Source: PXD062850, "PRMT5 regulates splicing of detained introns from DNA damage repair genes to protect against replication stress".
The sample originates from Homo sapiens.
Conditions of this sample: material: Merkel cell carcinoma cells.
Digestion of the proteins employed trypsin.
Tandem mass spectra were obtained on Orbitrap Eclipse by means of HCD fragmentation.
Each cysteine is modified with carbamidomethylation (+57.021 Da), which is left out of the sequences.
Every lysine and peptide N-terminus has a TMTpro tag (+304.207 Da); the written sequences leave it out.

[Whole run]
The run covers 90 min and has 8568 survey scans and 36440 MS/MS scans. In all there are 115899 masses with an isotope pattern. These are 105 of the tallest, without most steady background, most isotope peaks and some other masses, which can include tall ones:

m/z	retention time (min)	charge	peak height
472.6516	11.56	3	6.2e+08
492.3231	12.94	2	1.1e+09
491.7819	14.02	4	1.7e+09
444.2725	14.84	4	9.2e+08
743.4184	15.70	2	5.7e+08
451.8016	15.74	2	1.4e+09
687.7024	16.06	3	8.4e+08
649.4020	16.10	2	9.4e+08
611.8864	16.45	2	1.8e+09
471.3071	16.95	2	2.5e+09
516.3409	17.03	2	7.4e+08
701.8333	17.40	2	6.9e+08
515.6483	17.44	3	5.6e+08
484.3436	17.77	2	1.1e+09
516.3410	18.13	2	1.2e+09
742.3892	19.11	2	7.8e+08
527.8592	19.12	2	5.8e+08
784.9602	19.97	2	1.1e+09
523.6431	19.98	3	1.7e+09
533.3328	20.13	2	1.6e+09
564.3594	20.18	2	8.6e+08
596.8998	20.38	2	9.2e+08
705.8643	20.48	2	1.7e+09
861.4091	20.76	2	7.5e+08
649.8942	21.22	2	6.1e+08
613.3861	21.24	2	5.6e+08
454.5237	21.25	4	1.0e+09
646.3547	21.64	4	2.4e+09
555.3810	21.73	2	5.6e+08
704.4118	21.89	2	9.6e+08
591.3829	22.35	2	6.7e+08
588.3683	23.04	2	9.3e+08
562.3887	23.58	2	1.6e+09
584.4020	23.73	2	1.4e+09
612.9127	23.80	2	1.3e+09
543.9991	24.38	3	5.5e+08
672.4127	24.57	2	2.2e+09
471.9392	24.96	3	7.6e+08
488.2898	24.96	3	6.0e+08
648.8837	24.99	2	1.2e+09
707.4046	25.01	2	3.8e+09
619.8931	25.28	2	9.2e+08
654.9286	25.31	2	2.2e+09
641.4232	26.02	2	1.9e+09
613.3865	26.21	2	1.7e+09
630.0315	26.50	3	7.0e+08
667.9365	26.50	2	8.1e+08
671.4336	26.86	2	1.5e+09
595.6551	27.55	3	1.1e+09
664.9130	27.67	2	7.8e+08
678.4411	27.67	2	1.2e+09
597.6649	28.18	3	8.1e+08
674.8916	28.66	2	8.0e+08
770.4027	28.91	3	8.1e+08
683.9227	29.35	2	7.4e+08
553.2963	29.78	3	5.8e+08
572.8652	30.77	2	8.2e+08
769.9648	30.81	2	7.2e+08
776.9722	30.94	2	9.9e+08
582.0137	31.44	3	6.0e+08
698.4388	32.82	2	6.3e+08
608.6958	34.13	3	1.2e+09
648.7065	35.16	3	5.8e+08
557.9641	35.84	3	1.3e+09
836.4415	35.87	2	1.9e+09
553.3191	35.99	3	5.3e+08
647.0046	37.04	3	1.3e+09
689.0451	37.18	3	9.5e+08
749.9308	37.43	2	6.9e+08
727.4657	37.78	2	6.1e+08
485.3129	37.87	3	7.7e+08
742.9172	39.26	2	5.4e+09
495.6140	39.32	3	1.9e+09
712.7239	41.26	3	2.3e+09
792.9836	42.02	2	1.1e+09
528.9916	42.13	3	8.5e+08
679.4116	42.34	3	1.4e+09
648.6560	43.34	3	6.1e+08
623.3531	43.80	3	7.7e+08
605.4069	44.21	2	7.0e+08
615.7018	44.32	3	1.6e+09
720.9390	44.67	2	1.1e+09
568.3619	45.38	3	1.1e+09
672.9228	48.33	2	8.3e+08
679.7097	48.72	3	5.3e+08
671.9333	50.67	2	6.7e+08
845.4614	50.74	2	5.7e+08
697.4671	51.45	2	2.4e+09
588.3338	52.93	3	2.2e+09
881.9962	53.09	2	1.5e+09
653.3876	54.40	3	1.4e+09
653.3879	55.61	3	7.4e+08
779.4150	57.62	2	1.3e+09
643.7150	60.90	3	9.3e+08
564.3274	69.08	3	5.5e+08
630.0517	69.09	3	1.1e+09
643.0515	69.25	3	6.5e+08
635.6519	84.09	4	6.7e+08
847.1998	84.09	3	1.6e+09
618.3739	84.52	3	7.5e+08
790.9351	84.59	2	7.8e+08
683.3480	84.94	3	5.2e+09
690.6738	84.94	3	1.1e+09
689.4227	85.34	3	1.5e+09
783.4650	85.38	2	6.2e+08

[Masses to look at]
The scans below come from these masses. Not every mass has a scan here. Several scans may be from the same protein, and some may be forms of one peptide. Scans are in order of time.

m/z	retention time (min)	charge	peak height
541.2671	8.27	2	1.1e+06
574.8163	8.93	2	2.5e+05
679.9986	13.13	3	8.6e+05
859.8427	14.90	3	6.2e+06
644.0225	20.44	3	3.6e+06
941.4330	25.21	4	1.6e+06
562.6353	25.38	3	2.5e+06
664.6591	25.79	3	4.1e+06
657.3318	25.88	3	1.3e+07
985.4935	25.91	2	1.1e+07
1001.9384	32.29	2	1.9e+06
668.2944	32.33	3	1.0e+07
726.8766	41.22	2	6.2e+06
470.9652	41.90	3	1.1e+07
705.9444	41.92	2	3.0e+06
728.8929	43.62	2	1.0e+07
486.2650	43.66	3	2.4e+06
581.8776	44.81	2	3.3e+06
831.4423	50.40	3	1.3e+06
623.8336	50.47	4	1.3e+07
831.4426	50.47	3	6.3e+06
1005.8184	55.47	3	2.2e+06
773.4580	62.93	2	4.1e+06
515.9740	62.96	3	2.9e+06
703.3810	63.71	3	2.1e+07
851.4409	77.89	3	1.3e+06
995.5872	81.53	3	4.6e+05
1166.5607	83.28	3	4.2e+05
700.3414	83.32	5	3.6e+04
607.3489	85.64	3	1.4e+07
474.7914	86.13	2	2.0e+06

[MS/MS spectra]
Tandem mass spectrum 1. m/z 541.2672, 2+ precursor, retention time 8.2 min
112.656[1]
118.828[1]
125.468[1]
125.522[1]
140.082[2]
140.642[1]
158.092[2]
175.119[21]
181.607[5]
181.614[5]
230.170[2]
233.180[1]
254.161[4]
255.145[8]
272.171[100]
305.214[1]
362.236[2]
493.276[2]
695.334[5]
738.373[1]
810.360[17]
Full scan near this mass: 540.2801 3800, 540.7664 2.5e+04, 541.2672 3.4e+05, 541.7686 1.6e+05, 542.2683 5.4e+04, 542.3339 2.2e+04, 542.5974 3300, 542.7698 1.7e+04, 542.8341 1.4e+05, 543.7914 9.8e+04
Peak labels: 158.092 [y1-NH3], 175.119 [y1], 254.161 [y2-H2O], 255.145 [y2-NH3], 272.171 [y2], 305.214 [tag ion], 362.236 [b1], 493.276 [b2], 695.334 [b4], 810.360 [b5]
ID: GMSDDPR
Est. probability: 98%
Other candidates: none

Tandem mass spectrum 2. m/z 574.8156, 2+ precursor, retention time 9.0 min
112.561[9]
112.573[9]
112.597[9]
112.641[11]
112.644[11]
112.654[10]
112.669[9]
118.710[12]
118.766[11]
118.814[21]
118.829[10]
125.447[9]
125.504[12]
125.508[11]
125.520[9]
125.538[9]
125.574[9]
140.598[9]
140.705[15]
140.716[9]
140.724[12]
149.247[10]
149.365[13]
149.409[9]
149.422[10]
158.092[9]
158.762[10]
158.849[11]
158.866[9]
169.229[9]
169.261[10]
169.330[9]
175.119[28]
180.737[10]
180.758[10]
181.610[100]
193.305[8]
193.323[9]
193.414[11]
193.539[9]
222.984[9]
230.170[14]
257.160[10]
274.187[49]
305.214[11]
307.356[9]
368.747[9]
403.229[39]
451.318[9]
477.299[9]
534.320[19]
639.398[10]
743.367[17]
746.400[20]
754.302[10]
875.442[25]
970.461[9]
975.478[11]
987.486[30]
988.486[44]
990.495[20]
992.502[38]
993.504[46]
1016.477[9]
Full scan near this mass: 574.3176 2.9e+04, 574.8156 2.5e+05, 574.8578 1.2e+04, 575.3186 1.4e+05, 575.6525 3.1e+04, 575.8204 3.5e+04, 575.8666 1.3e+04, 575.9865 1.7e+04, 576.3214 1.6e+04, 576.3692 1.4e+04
Peak labels: 158.092 [y1-NH3], 175.119 [y1], 257.160 [y2-NH3], 274.187 [y2], 305.214 [tag ion], 403.229 [y3], 477.299 [b2], 534.320 [b3], 743.367 [y7], 746.400 [b5], 875.442 [b6]
ID: TAGPDEVR
Est. probability: 99%
Other candidates: none

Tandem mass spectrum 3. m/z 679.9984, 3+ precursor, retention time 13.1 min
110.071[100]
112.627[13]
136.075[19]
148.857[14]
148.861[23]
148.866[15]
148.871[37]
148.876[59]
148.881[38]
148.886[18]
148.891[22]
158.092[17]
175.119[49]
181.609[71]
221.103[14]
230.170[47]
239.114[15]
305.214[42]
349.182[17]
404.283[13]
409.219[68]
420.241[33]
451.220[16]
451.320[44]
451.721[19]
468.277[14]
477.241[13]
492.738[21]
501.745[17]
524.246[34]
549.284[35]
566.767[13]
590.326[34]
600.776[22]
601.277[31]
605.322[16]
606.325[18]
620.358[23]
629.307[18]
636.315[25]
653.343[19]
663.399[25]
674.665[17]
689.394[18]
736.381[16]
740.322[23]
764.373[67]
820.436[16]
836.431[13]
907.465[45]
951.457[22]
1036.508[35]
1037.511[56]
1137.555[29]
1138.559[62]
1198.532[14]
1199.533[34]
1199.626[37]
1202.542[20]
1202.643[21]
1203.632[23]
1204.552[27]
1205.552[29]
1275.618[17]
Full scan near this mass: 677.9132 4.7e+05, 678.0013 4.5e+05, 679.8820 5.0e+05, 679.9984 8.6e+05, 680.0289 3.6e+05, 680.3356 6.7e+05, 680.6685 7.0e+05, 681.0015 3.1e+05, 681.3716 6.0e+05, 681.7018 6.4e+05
Peak labels: 110.071 [immonium H], 158.092 [y1-NH3], 175.119 [y1], 305.214 [tag ion], 349.182 [y3], 420.241 [b1], 451.220 [b5²⁺], 477.241 [y4], 492.738 [b6-H2O²⁺], 501.745 [b6²⁺], 549.284 [b2], 590.326 [y5], 600.776 [b8-H2O²⁺], 601.277 [b8-H2O²⁺ iso1], 636.315 [b3], 689.394 [y6], 736.381 [a4], 764.373 [b4], 820.436 [y7], 907.465 [y8], 1036.508 [y9], 1137.555 [y10]
ID: DESQHTESMVLQSSR
Est. probability: 99%
Other candidates: none

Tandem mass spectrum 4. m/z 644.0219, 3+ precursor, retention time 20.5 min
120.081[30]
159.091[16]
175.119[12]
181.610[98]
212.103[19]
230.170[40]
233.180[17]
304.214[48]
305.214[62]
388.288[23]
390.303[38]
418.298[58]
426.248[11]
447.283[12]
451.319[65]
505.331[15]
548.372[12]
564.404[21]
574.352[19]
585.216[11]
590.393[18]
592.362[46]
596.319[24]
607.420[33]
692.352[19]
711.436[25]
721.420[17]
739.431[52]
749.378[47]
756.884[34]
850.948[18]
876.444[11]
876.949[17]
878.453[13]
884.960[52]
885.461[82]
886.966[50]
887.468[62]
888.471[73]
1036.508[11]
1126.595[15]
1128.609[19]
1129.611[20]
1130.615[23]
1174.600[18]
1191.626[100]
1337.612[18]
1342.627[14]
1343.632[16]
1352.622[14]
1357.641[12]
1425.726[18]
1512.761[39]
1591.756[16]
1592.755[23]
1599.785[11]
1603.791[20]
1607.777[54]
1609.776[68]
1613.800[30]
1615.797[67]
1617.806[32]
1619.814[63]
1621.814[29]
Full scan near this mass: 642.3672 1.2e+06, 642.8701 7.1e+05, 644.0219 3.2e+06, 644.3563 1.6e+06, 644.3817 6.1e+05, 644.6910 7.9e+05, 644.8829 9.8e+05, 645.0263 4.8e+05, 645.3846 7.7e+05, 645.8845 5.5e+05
Peak labels: 120.081 [immonium F], 304.214 [y2²⁺], 305.214 [tag ion], 390.303 [a1], 418.298 [b1], 426.248 [y4²⁺], 451.319 [y1], 505.331 [b2], 574.352 [b3-H2O], 585.216 [internal PNEED], 590.393 [y2-NH3], 592.362 [b3], 596.319 [y7²⁺], 607.420 [y2], 711.436 [a4], 721.420 [b4-H2O], 739.431 [b4], 756.884 [y10²⁺], 1174.600 [y7-NH3], 1191.626 [y7], 1425.726 [y9], 1512.761 [y10]
ID: ISSFPNEEDRK
Est. probability: 99%
Other candidates: none

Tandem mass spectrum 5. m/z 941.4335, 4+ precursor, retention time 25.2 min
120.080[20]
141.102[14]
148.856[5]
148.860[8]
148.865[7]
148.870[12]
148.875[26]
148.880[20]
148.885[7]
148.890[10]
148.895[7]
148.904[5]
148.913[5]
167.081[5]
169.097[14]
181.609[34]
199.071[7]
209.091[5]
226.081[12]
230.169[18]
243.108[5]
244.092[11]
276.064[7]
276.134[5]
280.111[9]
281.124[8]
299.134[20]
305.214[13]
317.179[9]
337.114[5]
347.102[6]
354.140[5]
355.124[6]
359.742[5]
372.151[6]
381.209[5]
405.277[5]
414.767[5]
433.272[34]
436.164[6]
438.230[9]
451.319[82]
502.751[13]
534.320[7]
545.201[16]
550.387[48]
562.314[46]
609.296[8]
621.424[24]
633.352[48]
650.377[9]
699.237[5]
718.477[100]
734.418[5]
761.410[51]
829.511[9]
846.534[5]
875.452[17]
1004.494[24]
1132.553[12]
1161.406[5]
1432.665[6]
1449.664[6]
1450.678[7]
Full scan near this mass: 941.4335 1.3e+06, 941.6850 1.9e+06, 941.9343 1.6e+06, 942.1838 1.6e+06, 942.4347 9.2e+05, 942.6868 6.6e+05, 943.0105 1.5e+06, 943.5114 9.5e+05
Peak labels: 120.080 [immonium F], 141.102 [internal PA-CO], 169.097 [internal PA], 226.081 [internal NE-H2O], 243.108 [internal QN], 244.092 [internal NE], 276.064 [internal DC], 276.134 [internal FQ], 281.124 [internal PSN-H2O], 299.134 [internal PSN], 305.214 [tag ion], 347.102 [internal ADC], 354.140 [internal QNE-H2O], 359.742 [y4²⁺], 372.151 [internal QNE], 405.277 [a1], 433.272 [b1], 436.164 [internal CFQ], 451.319 [y1], 534.320 [a2], 545.201 [internal PSNMD], 550.387 [y2], 562.314 [b2], 621.424 [y3], 633.352 [b3], 718.477 [y4], 761.410 [b4], 829.511 [y5-NH3], 846.534 [y5], 875.452 [b5], 1004.494 [b6], 1132.553 [b7], 1449.664 [b10], 1450.678 [b10 iso1]
ID: QEAQNEQTSEPSNMDGNSGDADCFQPAVK
Est. probability: 90%
Other candidates: none

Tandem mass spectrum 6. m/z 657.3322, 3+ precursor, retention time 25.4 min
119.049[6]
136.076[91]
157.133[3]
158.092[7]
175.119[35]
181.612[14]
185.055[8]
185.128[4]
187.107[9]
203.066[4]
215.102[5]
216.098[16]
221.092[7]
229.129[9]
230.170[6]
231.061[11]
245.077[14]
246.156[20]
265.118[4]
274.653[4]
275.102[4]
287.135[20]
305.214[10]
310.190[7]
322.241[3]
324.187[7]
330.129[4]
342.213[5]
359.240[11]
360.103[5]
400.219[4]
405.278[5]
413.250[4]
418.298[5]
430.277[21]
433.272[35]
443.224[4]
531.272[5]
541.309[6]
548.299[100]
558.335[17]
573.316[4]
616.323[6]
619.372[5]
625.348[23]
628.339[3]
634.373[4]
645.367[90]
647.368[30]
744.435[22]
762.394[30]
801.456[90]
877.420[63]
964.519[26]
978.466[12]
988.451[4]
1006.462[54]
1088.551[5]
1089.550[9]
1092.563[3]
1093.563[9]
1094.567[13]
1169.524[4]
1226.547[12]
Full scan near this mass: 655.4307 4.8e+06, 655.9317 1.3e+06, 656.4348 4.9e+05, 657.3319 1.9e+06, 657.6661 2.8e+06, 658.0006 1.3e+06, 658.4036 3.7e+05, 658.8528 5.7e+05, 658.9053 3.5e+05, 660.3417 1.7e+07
Peak labels: 136.076 [immonium Y], 157.133 [internal AL-CO], 158.092 [y1-NH3], 175.119 [y1], 185.128 [internal AL], 187.107 [internal VS], 203.066 [internal DD-CO], 215.102 [internal DV], 216.098 [internal SQ], 221.092 [internal YG], 229.129 [y2-NH3], 231.061 [internal DD], 245.077 [internal DE], 246.156 [y2], 287.135 [internal SQA], 305.214 [tag ion], 330.129 [internal DVD], 342.213 [y3-NH3], 359.240 [y3], 360.103 [internal DDE], 400.219 [internal SQAL], 405.278 [a1], 413.250 [y4-NH3], 430.277 [y4], 433.272 [b1], 531.272 [b2-NH3], 541.309 [y5-NH3], 548.299 [b2], 558.335 [y5], 619.372 [a3], 628.339 [y6-NH3], 645.367 [y6], 647.368 [b3], 744.435 [y7], 762.394 [b4], 801.456 [y8], 877.420 [b5], 964.519 [y9], 978.466 [a6], 988.451 [b6-H2O], 1006.462 [b6], 1093.563 [y10], 1169.524 [b7], 1226.547 [b8]
ID: QDVDDEYGVSQALAR
Est. probability: 99%
Other candidates: none

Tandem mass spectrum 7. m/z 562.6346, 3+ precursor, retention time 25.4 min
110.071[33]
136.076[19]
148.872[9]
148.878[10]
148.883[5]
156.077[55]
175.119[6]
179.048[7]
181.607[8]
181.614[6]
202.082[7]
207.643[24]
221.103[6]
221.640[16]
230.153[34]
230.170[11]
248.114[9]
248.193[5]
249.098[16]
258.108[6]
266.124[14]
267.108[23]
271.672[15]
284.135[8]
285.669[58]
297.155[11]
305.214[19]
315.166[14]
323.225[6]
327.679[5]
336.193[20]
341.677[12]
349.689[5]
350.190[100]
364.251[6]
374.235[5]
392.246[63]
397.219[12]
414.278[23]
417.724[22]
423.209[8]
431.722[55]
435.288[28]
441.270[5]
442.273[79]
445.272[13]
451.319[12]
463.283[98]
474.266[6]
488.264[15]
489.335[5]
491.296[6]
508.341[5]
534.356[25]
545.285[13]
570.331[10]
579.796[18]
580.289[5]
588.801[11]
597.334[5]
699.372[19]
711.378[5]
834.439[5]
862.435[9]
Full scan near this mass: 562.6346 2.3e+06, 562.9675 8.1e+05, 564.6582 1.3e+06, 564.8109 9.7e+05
Peak labels: 110.071 [immonium H], 136.076 [immonium Y], 156.077 [y1], 202.082 [internal NS], 221.640 [b1²⁺], 258.108 [internal QE], 266.124 [y2-H2O], 267.108 [y2-NH3], 284.135 [y2], 285.669 [b2²⁺], 297.155 [internal LNS-H2O], 305.214 [tag ion], 315.166 [internal LNS], 341.677 [b3-NH3²⁺], 350.190 [b3²⁺], 397.219 [y3], 414.278 [a1], 423.209 [b4-NH3²⁺], 431.722 [b4²⁺], 442.273 [b1], 488.264 [b5²⁺], 545.285 [b6²⁺], 570.331 [b2], 579.796 [b7-H2O²⁺], 580.289 [b7-NH3²⁺], 588.801 [b7²⁺], 597.334 [y5], 699.372 [b3], 711.378 [y6], 834.439 [a4], 862.435 [b4]
ID: HQEYLNSILQH
Est. probability: 99%
Other candidates: none

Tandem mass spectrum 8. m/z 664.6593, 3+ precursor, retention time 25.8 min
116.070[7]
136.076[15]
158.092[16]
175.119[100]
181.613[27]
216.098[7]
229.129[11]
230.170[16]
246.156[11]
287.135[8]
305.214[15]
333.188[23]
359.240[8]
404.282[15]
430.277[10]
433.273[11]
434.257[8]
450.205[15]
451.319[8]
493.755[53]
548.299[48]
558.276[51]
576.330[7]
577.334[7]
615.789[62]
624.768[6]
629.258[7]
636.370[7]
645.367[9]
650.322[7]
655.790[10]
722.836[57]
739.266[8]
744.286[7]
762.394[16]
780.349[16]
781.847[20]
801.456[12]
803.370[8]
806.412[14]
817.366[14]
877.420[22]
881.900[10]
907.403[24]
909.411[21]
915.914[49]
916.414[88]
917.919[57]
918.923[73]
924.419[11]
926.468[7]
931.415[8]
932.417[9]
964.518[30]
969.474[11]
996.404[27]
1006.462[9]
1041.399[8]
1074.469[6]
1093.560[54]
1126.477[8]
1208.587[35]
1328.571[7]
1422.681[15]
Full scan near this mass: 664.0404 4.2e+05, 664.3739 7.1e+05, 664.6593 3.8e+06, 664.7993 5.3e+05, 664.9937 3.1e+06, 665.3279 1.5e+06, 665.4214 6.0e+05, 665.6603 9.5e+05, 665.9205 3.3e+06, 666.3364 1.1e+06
Peak labels: no assignments
ID: unidentified

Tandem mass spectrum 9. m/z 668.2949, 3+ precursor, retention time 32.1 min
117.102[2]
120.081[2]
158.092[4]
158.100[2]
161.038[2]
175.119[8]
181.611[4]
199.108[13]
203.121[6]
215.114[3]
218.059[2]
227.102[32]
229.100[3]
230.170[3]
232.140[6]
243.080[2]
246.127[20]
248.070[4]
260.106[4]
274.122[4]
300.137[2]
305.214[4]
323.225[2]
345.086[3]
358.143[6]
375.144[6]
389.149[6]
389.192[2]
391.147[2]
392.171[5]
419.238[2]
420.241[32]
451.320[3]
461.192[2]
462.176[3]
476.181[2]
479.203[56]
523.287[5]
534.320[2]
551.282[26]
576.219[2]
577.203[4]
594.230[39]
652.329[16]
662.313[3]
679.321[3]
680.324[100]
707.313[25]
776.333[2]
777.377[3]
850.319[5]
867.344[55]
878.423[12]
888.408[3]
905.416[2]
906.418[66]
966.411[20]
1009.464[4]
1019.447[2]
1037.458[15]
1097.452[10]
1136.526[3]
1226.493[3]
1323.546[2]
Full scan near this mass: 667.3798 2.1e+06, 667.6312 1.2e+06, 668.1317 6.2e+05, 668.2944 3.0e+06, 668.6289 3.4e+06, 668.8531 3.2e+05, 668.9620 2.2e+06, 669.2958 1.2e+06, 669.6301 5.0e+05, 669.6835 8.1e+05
Peak labels: 158.092 [y1-NH3], 175.119 [y1], 199.108 [internal EP-CO], 215.114 [y2-NH3], 218.059 [internal CG], 227.102 [internal EP], 232.140 [y2], 246.127 [internal CI-CO], 248.070 [internal SC], 260.106 [internal VC], 274.122 [internal CI], 305.214 [tag ion], 358.143 [internal MEP], 375.144 [y3-NH3], 389.149 [internal CID], 391.147 [internal MVC], 392.171 [y3], 420.241 [b1], 461.192 [y4-H2O], 462.176 [y4-NH3], 476.181 [internal CIDS], 479.203 [y4], 523.287 [a2], 551.282 [b2], 576.219 [y5-H2O], 577.203 [y5-NH3], 594.230 [y5], 652.329 [a3], 662.313 [b3-H2O], 680.324 [b3], 707.313 [y6], 777.377 [b4], 850.319 [y7-NH3], 867.344 [y7], 878.423 [a5], 888.408 [b5-H2O], 906.418 [b5], 966.411 [y8], 1009.464 [a6], 1019.447 [b6-H2O], 1037.458 [b6], 1097.452 [y9], 1136.526 [b7], 1226.493 [y10], 1323.546 [y11]
ID: DMEPEMVCIDSCGR
Est. probability: 99%
Other candidates: none

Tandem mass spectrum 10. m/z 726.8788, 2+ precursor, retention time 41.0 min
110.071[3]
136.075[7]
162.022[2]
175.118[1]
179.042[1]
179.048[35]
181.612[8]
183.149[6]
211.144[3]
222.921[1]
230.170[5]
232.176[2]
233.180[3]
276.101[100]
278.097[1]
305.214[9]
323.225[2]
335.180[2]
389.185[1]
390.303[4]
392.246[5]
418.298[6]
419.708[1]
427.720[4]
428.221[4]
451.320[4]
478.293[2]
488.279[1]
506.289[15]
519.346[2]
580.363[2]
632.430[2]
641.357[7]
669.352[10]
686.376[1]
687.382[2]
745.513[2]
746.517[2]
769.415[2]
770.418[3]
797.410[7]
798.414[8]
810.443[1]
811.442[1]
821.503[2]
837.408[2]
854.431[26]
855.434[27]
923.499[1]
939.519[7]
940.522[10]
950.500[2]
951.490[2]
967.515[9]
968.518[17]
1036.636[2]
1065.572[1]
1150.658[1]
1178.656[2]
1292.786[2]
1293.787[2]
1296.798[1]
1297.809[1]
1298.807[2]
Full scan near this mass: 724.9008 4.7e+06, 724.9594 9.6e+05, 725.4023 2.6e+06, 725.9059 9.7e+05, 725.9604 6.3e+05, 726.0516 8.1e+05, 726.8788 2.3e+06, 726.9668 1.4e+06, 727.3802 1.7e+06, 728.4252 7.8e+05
Peak labels: 136.075 [immonium Y], 179.048 [y1], 183.149 [internal LP-CO], 211.144 [internal LP], 276.101 [y2], 305.214 [tag ion], 389.185 [y3], 392.246 [b1], 478.293 [a2], 488.279 [b2-H2O], 506.289 [b2], 641.357 [a3], 669.352 [b3], 769.415 [a4], 797.410 [b4], 837.408 [b5-NH3], 854.431 [b5], 855.434 [b5 iso1], 939.519 [a6], 967.515 [b6]
ID: SNYQGLPLPC
Est. probability: 99%
Other candidates: none

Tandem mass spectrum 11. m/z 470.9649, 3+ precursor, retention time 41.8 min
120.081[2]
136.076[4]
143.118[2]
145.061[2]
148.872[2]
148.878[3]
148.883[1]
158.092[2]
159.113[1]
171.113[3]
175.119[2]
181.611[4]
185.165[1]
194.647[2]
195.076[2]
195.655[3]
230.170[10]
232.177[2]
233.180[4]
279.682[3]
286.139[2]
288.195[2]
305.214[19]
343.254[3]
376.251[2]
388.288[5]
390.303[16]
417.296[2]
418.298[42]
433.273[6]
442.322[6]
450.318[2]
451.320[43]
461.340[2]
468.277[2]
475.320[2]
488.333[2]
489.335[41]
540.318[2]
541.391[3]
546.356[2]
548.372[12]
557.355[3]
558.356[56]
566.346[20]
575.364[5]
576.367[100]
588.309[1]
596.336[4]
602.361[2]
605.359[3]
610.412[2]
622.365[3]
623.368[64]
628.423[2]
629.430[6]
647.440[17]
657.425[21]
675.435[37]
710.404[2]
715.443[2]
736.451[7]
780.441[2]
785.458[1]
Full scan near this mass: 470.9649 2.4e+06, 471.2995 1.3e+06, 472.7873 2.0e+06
Peak labels: 143.118 [internal LG-CO], 171.113 [internal LG], 286.139 [internal LGD], 305.214 [tag ion], 390.303 [a1], 418.298 [b1], 451.320 [y1], 461.340 [a2], 489.335 [b2], 548.372 [a3], 558.356 [b3-H2O], 566.346 [y2], 576.367 [b3], 605.359 [y3-H2O], 623.368 [y3], 647.440 [a4], 657.425 [b4-H2O], 675.435 [b4], 736.451 [y4]
ID: IASVLGDK
Est. probability: 99%
Other candidates: none

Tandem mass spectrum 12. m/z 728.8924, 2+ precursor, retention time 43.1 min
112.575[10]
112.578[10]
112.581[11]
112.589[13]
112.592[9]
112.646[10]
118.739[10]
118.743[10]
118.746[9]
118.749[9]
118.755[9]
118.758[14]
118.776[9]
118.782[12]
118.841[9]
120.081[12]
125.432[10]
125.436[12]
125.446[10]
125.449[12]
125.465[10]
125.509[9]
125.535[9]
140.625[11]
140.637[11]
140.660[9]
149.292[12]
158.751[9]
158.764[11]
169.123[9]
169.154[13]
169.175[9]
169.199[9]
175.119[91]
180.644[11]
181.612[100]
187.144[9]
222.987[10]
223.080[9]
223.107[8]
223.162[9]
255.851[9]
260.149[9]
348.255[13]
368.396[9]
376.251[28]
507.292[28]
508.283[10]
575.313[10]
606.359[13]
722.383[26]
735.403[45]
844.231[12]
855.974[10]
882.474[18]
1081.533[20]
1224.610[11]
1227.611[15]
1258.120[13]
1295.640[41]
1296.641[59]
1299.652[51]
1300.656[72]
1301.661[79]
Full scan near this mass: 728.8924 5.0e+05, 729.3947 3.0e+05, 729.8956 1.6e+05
Peak labels: 120.081 [immonium F], 175.119 [y1], 348.255 [a1], 376.251 [b1], 507.292 [b2], 575.313 [y5], 606.359 [b3], 722.383 [y6], 735.403 [b4], 882.474 [b5], 1081.533 [y9]
ID: AMVEFATLDR
Est. probability: 99%
Other candidates: none

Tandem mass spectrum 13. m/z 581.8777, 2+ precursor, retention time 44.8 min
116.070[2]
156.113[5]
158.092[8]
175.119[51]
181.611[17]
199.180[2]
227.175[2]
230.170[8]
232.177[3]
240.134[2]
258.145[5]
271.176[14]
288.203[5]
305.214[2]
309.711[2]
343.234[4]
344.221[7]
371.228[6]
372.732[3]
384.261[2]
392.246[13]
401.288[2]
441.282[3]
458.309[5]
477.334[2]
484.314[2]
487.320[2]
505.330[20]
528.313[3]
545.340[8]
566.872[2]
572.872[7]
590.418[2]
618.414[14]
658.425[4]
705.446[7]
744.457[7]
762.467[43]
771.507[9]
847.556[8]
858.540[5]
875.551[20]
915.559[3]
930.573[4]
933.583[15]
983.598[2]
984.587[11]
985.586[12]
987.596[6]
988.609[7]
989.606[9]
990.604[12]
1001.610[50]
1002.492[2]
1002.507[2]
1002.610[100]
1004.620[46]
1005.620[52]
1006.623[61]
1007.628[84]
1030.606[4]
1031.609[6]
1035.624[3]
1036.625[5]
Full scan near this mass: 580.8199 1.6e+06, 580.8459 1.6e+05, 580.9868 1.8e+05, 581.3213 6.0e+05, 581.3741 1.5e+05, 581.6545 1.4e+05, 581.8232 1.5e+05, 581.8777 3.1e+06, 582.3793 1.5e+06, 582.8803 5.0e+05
Peak labels: 158.092 [y1-NH3], 175.119 [y1], 240.134 [internal ISG-H2O], 258.145 [internal ISG], 271.176 [y2-NH3], 288.203 [y2], 305.214 [tag ion], 371.228 [internal LISG], 384.261 [y3-NH3], 392.246 [b1], 401.288 [y3], 441.282 [y4-NH3], 458.309 [y4], 477.334 [a2], 487.320 [b2-H2O], 505.330 [b2], 528.313 [y5-NH3], 545.340 [y5], 572.872 [precursor-H2O²⁺], 590.418 [a3], 618.414 [b3], 658.425 [y6], 705.446 [b4], 744.457 [b5-H2O], 762.467 [b5], 771.507 [y7], 847.556 [a6], 875.551 [b6]
ID: SLISGIIR
Est. probability: 99%
Other candidates: none

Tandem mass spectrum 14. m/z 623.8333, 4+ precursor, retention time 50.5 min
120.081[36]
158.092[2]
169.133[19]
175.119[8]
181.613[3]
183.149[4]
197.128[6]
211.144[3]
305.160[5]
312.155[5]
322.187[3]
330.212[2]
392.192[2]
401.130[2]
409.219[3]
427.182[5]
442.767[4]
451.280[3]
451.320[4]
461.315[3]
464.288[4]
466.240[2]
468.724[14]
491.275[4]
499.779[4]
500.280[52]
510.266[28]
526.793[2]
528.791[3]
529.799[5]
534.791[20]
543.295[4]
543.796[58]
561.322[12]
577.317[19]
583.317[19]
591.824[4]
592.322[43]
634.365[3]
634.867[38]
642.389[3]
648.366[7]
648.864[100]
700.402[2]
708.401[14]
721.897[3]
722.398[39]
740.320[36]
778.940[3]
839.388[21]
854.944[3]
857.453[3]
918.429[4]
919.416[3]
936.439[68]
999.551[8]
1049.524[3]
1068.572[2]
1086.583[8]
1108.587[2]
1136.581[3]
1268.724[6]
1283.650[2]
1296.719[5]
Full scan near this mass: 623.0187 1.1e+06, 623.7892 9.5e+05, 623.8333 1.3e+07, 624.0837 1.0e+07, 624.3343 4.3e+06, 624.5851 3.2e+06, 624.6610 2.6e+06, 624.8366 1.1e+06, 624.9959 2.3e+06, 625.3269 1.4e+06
Peak labels: 120.081 [immonium F], 158.092 [y1-NH3], 169.133 [internal PV-CO], 175.119 [y1], 183.149 [internal PI-CO], 197.128 [internal PV], 211.144 [internal PI], 305.160 [y2-NH3], 312.155 [internal PVD], 322.187 [y2], 330.212 [b3²⁺], 392.192 [y3-NH3], 409.219 [y3], 427.182 [internal PVDD], 442.767 [b5²⁺], 461.315 [b1], 468.724 [y8²⁺], 491.275 [b6-H2O²⁺], 500.280 [b6²⁺], 510.266 [y4], 534.791 [b7-H2O²⁺], 543.796 [b7²⁺], 583.317 [b8-H2O²⁺], 592.322 [b8²⁺], 642.389 [b3-NH3], 648.864 [b9²⁺], 722.398 [b10²⁺], 740.320 [y6], 778.940 [b11²⁺], 839.388 [y7], 918.429 [y8-H2O], 919.416 [y8-NH3], 936.439 [y8], 999.551 [b6], 1049.524 [y9], 1068.572 [b7-H2O], 1086.583 [b7], 1268.724 [a9], 1296.719 [b9]
ID: RPTPQDSPIFLPVDDTSFR
Est. probability: 99%
Other candidates: none

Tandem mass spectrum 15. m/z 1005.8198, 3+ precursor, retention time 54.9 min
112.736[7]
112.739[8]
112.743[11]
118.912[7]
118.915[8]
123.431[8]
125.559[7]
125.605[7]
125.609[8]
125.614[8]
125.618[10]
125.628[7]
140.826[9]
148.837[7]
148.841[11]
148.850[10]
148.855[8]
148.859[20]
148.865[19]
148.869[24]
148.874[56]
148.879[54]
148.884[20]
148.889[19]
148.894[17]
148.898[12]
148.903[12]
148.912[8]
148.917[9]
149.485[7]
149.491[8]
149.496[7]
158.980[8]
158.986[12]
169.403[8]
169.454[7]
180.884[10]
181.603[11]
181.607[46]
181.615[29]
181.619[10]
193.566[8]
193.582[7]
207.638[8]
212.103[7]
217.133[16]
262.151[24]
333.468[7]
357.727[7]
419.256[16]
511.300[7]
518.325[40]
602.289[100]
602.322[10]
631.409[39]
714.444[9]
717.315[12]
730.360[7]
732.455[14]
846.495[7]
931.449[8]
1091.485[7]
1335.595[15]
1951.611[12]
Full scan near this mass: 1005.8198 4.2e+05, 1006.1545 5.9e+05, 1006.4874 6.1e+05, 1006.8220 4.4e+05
Peak labels: 262.151 [y2], 419.256 [b1], 518.325 [b2], 602.289 [y5], 631.409 [b3], 714.444 [b4-H2O], 717.315 [y6], 732.455 [b4], 846.495 [b5], 931.449 [y8], 1091.485 [y9], 1335.595 [y11]
ID: NVLTNSQASAENFPFCTIDPNESR
Est. probability: 90%
Other candidates: none

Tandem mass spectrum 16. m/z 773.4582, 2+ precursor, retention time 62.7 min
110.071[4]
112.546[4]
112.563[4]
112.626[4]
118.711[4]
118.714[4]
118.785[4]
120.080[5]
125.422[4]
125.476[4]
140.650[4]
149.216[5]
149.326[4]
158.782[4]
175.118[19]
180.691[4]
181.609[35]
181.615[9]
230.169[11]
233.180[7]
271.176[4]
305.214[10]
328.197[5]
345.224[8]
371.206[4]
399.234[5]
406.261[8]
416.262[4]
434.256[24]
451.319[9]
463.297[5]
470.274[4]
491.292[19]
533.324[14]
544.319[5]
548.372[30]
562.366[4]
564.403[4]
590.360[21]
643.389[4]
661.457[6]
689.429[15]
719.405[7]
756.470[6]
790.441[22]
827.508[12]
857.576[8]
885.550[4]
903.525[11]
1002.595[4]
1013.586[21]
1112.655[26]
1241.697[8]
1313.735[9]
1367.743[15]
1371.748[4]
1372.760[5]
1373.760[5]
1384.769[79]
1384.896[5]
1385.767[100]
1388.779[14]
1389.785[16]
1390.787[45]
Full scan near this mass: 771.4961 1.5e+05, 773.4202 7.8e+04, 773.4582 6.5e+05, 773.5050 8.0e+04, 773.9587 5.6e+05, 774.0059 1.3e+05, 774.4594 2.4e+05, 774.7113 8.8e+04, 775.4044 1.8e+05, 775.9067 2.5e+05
Peak labels: 175.118 [y1], 271.176 [y2-NH3], 305.214 [tag ion], 328.197 [y3-NH3], 345.224 [y3], 371.206 [internal WAL], 399.234 [y4-NH3], 406.261 [a1], 416.262 [y4], 434.256 [b1], 470.274 [internal VWAL], 533.324 [b2], 544.319 [y5], 643.389 [y6], 719.405 [b3], 756.470 [y7], 790.441 [b4], 827.508 [y8], 903.525 [b5], 1002.595 [b6], 1013.586 [y9], 1112.655 [y10]
ID: EVWALVQAGIR
Est. probability: 99%
Other candidates: none

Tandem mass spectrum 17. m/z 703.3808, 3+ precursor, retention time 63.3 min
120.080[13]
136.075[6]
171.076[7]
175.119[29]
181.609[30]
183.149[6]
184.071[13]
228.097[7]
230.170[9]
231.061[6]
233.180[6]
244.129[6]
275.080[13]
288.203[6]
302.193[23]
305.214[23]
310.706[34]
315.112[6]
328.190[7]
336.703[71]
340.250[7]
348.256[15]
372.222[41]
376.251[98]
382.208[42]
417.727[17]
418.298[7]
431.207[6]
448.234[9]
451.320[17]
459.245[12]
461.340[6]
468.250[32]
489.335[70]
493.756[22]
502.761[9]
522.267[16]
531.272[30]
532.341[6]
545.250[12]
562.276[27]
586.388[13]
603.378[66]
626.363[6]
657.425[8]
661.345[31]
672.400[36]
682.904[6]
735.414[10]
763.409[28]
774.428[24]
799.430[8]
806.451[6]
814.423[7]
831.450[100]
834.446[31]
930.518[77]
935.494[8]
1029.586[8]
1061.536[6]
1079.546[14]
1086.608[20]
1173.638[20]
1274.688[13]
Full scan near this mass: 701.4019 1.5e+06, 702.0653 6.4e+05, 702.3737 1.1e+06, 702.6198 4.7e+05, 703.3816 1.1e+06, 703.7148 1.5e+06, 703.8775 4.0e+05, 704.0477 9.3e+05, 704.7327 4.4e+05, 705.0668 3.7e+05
Peak labels: 175.119 [y1], 244.129 [internal SGV], 275.080 [internal NC], 288.203 [y2], 305.214 [tag ion], 348.256 [a1], 376.251 [b1], 431.207 [y3-NH3], 448.234 [y3], 461.340 [a2], 489.335 [b2], 545.250 [y4-NH3], 562.276 [y4], 603.378 [b3], 661.345 [y5], 735.414 [a4], 763.409 [b4], 774.428 [y6], 806.451 [a5], 814.423 [y7-NH3], 831.450 [y7], 834.446 [b5], 930.518 [y8], 935.494 [b6], 1029.586 [y9], 1061.536 [b8-H2O], 1079.546 [b8], 1086.608 [y10], 1173.638 [y11], 1274.688 [y12]
ID: AINCATSGVVGLVNCLR
Est. probability: 99%
Other candidates: none

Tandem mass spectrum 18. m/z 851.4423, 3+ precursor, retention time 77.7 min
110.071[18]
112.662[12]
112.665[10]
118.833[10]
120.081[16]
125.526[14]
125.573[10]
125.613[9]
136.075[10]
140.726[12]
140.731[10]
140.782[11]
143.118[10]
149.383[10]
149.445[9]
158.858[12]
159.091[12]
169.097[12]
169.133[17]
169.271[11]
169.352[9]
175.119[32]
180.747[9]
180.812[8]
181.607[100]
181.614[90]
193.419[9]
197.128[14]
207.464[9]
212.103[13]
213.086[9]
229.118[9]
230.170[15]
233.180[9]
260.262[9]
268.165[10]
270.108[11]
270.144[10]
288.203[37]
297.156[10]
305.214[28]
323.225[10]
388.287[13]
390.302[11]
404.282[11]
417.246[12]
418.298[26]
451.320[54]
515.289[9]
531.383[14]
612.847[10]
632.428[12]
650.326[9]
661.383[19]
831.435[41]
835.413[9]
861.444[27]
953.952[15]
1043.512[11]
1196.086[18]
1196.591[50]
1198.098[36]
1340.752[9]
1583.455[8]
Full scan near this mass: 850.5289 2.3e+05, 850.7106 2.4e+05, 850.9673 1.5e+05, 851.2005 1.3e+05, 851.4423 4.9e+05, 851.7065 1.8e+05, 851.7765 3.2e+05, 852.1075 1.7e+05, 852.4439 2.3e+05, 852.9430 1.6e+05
Peak labels: no assignments
ID: none found

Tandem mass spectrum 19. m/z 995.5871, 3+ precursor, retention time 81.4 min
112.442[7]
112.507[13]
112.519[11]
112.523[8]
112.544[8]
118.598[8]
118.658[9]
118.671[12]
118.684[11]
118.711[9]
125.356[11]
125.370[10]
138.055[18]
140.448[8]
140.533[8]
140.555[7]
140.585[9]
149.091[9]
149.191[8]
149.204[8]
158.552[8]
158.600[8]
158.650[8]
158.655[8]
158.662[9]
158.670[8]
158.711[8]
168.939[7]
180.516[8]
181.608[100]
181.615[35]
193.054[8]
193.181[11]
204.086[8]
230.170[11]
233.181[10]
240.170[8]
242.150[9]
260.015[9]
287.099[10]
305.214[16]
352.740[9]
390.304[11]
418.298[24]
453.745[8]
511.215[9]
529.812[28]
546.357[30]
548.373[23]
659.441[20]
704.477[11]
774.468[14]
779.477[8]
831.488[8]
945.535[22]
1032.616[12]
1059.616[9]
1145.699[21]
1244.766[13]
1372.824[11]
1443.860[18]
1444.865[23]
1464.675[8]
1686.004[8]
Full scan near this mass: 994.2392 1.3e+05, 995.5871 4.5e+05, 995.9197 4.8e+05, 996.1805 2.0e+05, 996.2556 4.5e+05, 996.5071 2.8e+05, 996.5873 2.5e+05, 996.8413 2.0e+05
Peak labels: 287.099 [internal N(deam)GN], 305.214 [tag ion], 352.740 [y3²⁺], 390.304 [a1], 418.298 [b1], 546.357 [b2], 548.373 [y2], 659.441 [b3], 704.477 [y3], 774.468 [b4], 831.488 [b5], 945.535 [b6], 1032.616 [y6], 1145.699 [y7], 1244.766 [y8], 1372.824 [y9], 1443.860 [y10], 1444.865 [y10 iso1], 1686.004 [y12]
ID: LQLN(deam)GNLQLELAQVLAQERPK
Est. probability: 99%
Other candidates: none

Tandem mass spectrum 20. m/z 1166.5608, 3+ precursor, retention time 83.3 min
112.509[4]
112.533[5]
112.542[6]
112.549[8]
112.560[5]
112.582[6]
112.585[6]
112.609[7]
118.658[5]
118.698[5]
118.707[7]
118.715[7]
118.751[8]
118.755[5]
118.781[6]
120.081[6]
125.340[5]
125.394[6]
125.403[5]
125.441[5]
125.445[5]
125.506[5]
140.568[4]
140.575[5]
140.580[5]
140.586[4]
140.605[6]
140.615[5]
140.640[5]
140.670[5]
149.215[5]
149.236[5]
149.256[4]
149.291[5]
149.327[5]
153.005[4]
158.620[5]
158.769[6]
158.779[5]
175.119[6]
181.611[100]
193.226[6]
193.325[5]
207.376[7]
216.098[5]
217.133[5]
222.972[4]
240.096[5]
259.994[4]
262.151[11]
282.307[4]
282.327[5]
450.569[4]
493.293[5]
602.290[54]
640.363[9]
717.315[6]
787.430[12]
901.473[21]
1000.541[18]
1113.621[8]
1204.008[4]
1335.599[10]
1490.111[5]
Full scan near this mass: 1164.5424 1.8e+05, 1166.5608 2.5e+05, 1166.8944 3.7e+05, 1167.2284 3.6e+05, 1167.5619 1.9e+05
Compared with scan 15, the neutral mass is about 482.22 Da heavier. The peaks in common include scan 15's y2, y5, y6 and y11. Moved by the same mass: scan 15's b1 to 901.473 (b5 here), b2 to 1000.541 (b6 here), b3 to 1113.621 (b7 here).
Peak labels: 120.081 [immonium F], 175.119 [y1], 262.151 [y2], 493.293 [b2], 602.290 [y5], 640.363 [b3], 717.315 [y6], 787.430 [b4], 901.473 [b5], 1000.541 [b6], 1113.621 [b7], 1335.599 [y11]
ID: STFFNVLTNSQASAENFPFCTIDPNESR
Est. probability: 90%
Other candidates: none

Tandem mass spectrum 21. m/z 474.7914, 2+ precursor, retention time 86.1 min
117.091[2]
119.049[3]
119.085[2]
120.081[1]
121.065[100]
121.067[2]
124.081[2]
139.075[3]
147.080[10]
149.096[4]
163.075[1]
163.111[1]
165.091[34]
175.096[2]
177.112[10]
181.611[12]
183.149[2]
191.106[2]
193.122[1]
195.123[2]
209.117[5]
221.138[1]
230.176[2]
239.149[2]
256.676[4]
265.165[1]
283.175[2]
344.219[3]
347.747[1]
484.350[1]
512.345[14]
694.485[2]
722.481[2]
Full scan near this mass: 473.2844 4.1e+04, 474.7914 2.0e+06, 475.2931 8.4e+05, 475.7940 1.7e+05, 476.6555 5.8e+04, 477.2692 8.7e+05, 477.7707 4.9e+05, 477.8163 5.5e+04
Peak labels: no assignments
ID: unidentified

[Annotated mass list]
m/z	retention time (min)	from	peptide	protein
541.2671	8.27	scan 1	GMSDDPR	SMARCA4
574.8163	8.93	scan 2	TAGPDEVR	OLA1
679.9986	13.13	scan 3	DESQHTESMVLQSSR	GLE1
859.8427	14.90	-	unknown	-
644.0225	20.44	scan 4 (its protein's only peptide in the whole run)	ISSFPNEEDRK	POLK (rests on one peptide)
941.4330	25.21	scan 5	QEAQNEQTSEPSNMDGNSGDADCFQPAVK	GTF2H1
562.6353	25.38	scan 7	HQEYLNSILQH	SMARCA4 (or a close relative)
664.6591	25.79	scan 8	unknown	-
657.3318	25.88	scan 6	QDVDDEYGVSQALAR	SMARCA4
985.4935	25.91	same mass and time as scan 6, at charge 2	QDVDDEYGVSQALAR	SMARCA4
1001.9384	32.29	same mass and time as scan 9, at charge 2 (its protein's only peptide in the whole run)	DMEPEMVCIDSCGR	EXOSC3 (rests on one peptide)
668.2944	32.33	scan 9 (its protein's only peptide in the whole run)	DMEPEMVCIDSCGR	EXOSC3 (rests on one peptide)
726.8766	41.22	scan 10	SNYQGLPLPC	SRPK1
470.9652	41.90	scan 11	IASVLGDK	DIP2B
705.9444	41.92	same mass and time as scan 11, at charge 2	IASVLGDK	DIP2B
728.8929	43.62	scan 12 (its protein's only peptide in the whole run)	AMVEFATLDR	NSMCE2 (rests on one peptide)
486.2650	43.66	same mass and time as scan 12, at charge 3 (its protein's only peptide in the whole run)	AMVEFATLDR	NSMCE2 (rests on one peptide)
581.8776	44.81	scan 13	SLISGIIR	GLE1
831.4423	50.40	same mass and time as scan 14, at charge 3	RPTPQDSPIFLPVDDTSFR	FASN
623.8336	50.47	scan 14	RPTPQDSPIFLPVDDTSFR	FASN
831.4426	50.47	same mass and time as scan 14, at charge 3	RPTPQDSPIFLPVDDTSFR	FASN
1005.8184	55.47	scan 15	NVLTNSQASAENFPFCTIDPNESR	OLA1
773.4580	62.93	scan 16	EVWALVQAGIR	FASN
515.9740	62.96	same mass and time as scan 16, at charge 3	EVWALVQAGIR	FASN
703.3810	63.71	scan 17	AINCATSGVVGLVNCLR	FASN
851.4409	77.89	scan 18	unknown	-
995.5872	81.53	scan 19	LQLN(deam)GNLQLELAQVLAQERPK	FASN
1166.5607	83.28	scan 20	STFFNVLTNSQASAENFPFCTIDPNESR	OLA1
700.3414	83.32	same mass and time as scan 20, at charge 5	STFFNVLTNSQASAENFPFCTIDPNESR	OLA1
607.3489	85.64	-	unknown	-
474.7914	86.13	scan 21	unknown	-

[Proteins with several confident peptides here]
- Scans 1, 6 and 7: 3 peptides of SWI/SNF-related matrix-associated actin-dependent regulator of chromatin subfamily A member 4 (SMARCA4, P51532). These scans cover residues 83-89, 472-482 and 712-726 of its 1647 residues. 1 of the peptides could also come from a close relative.
- Scans 2, 15 and 20: 3 peptides of Obg-like ATPase 1 (OLA1, Q9NTK5). These scans cover residues 36-63 and 310-317 of its 396 residues.
- Scans 3 and 13: 2 peptides of mRNA export factor GLE1 (GLE1, Q53GS7). These scans cover residues 110-124 and 288-295 of its 698 residues.
- Scans 14, 16, 17 and 19: 4 peptides of Fatty acid synthase (FASN, P49327). These scans cover residues 1188-1208, 1405-1423, 1445-1461 and 1809-1819 of its 2511 residues.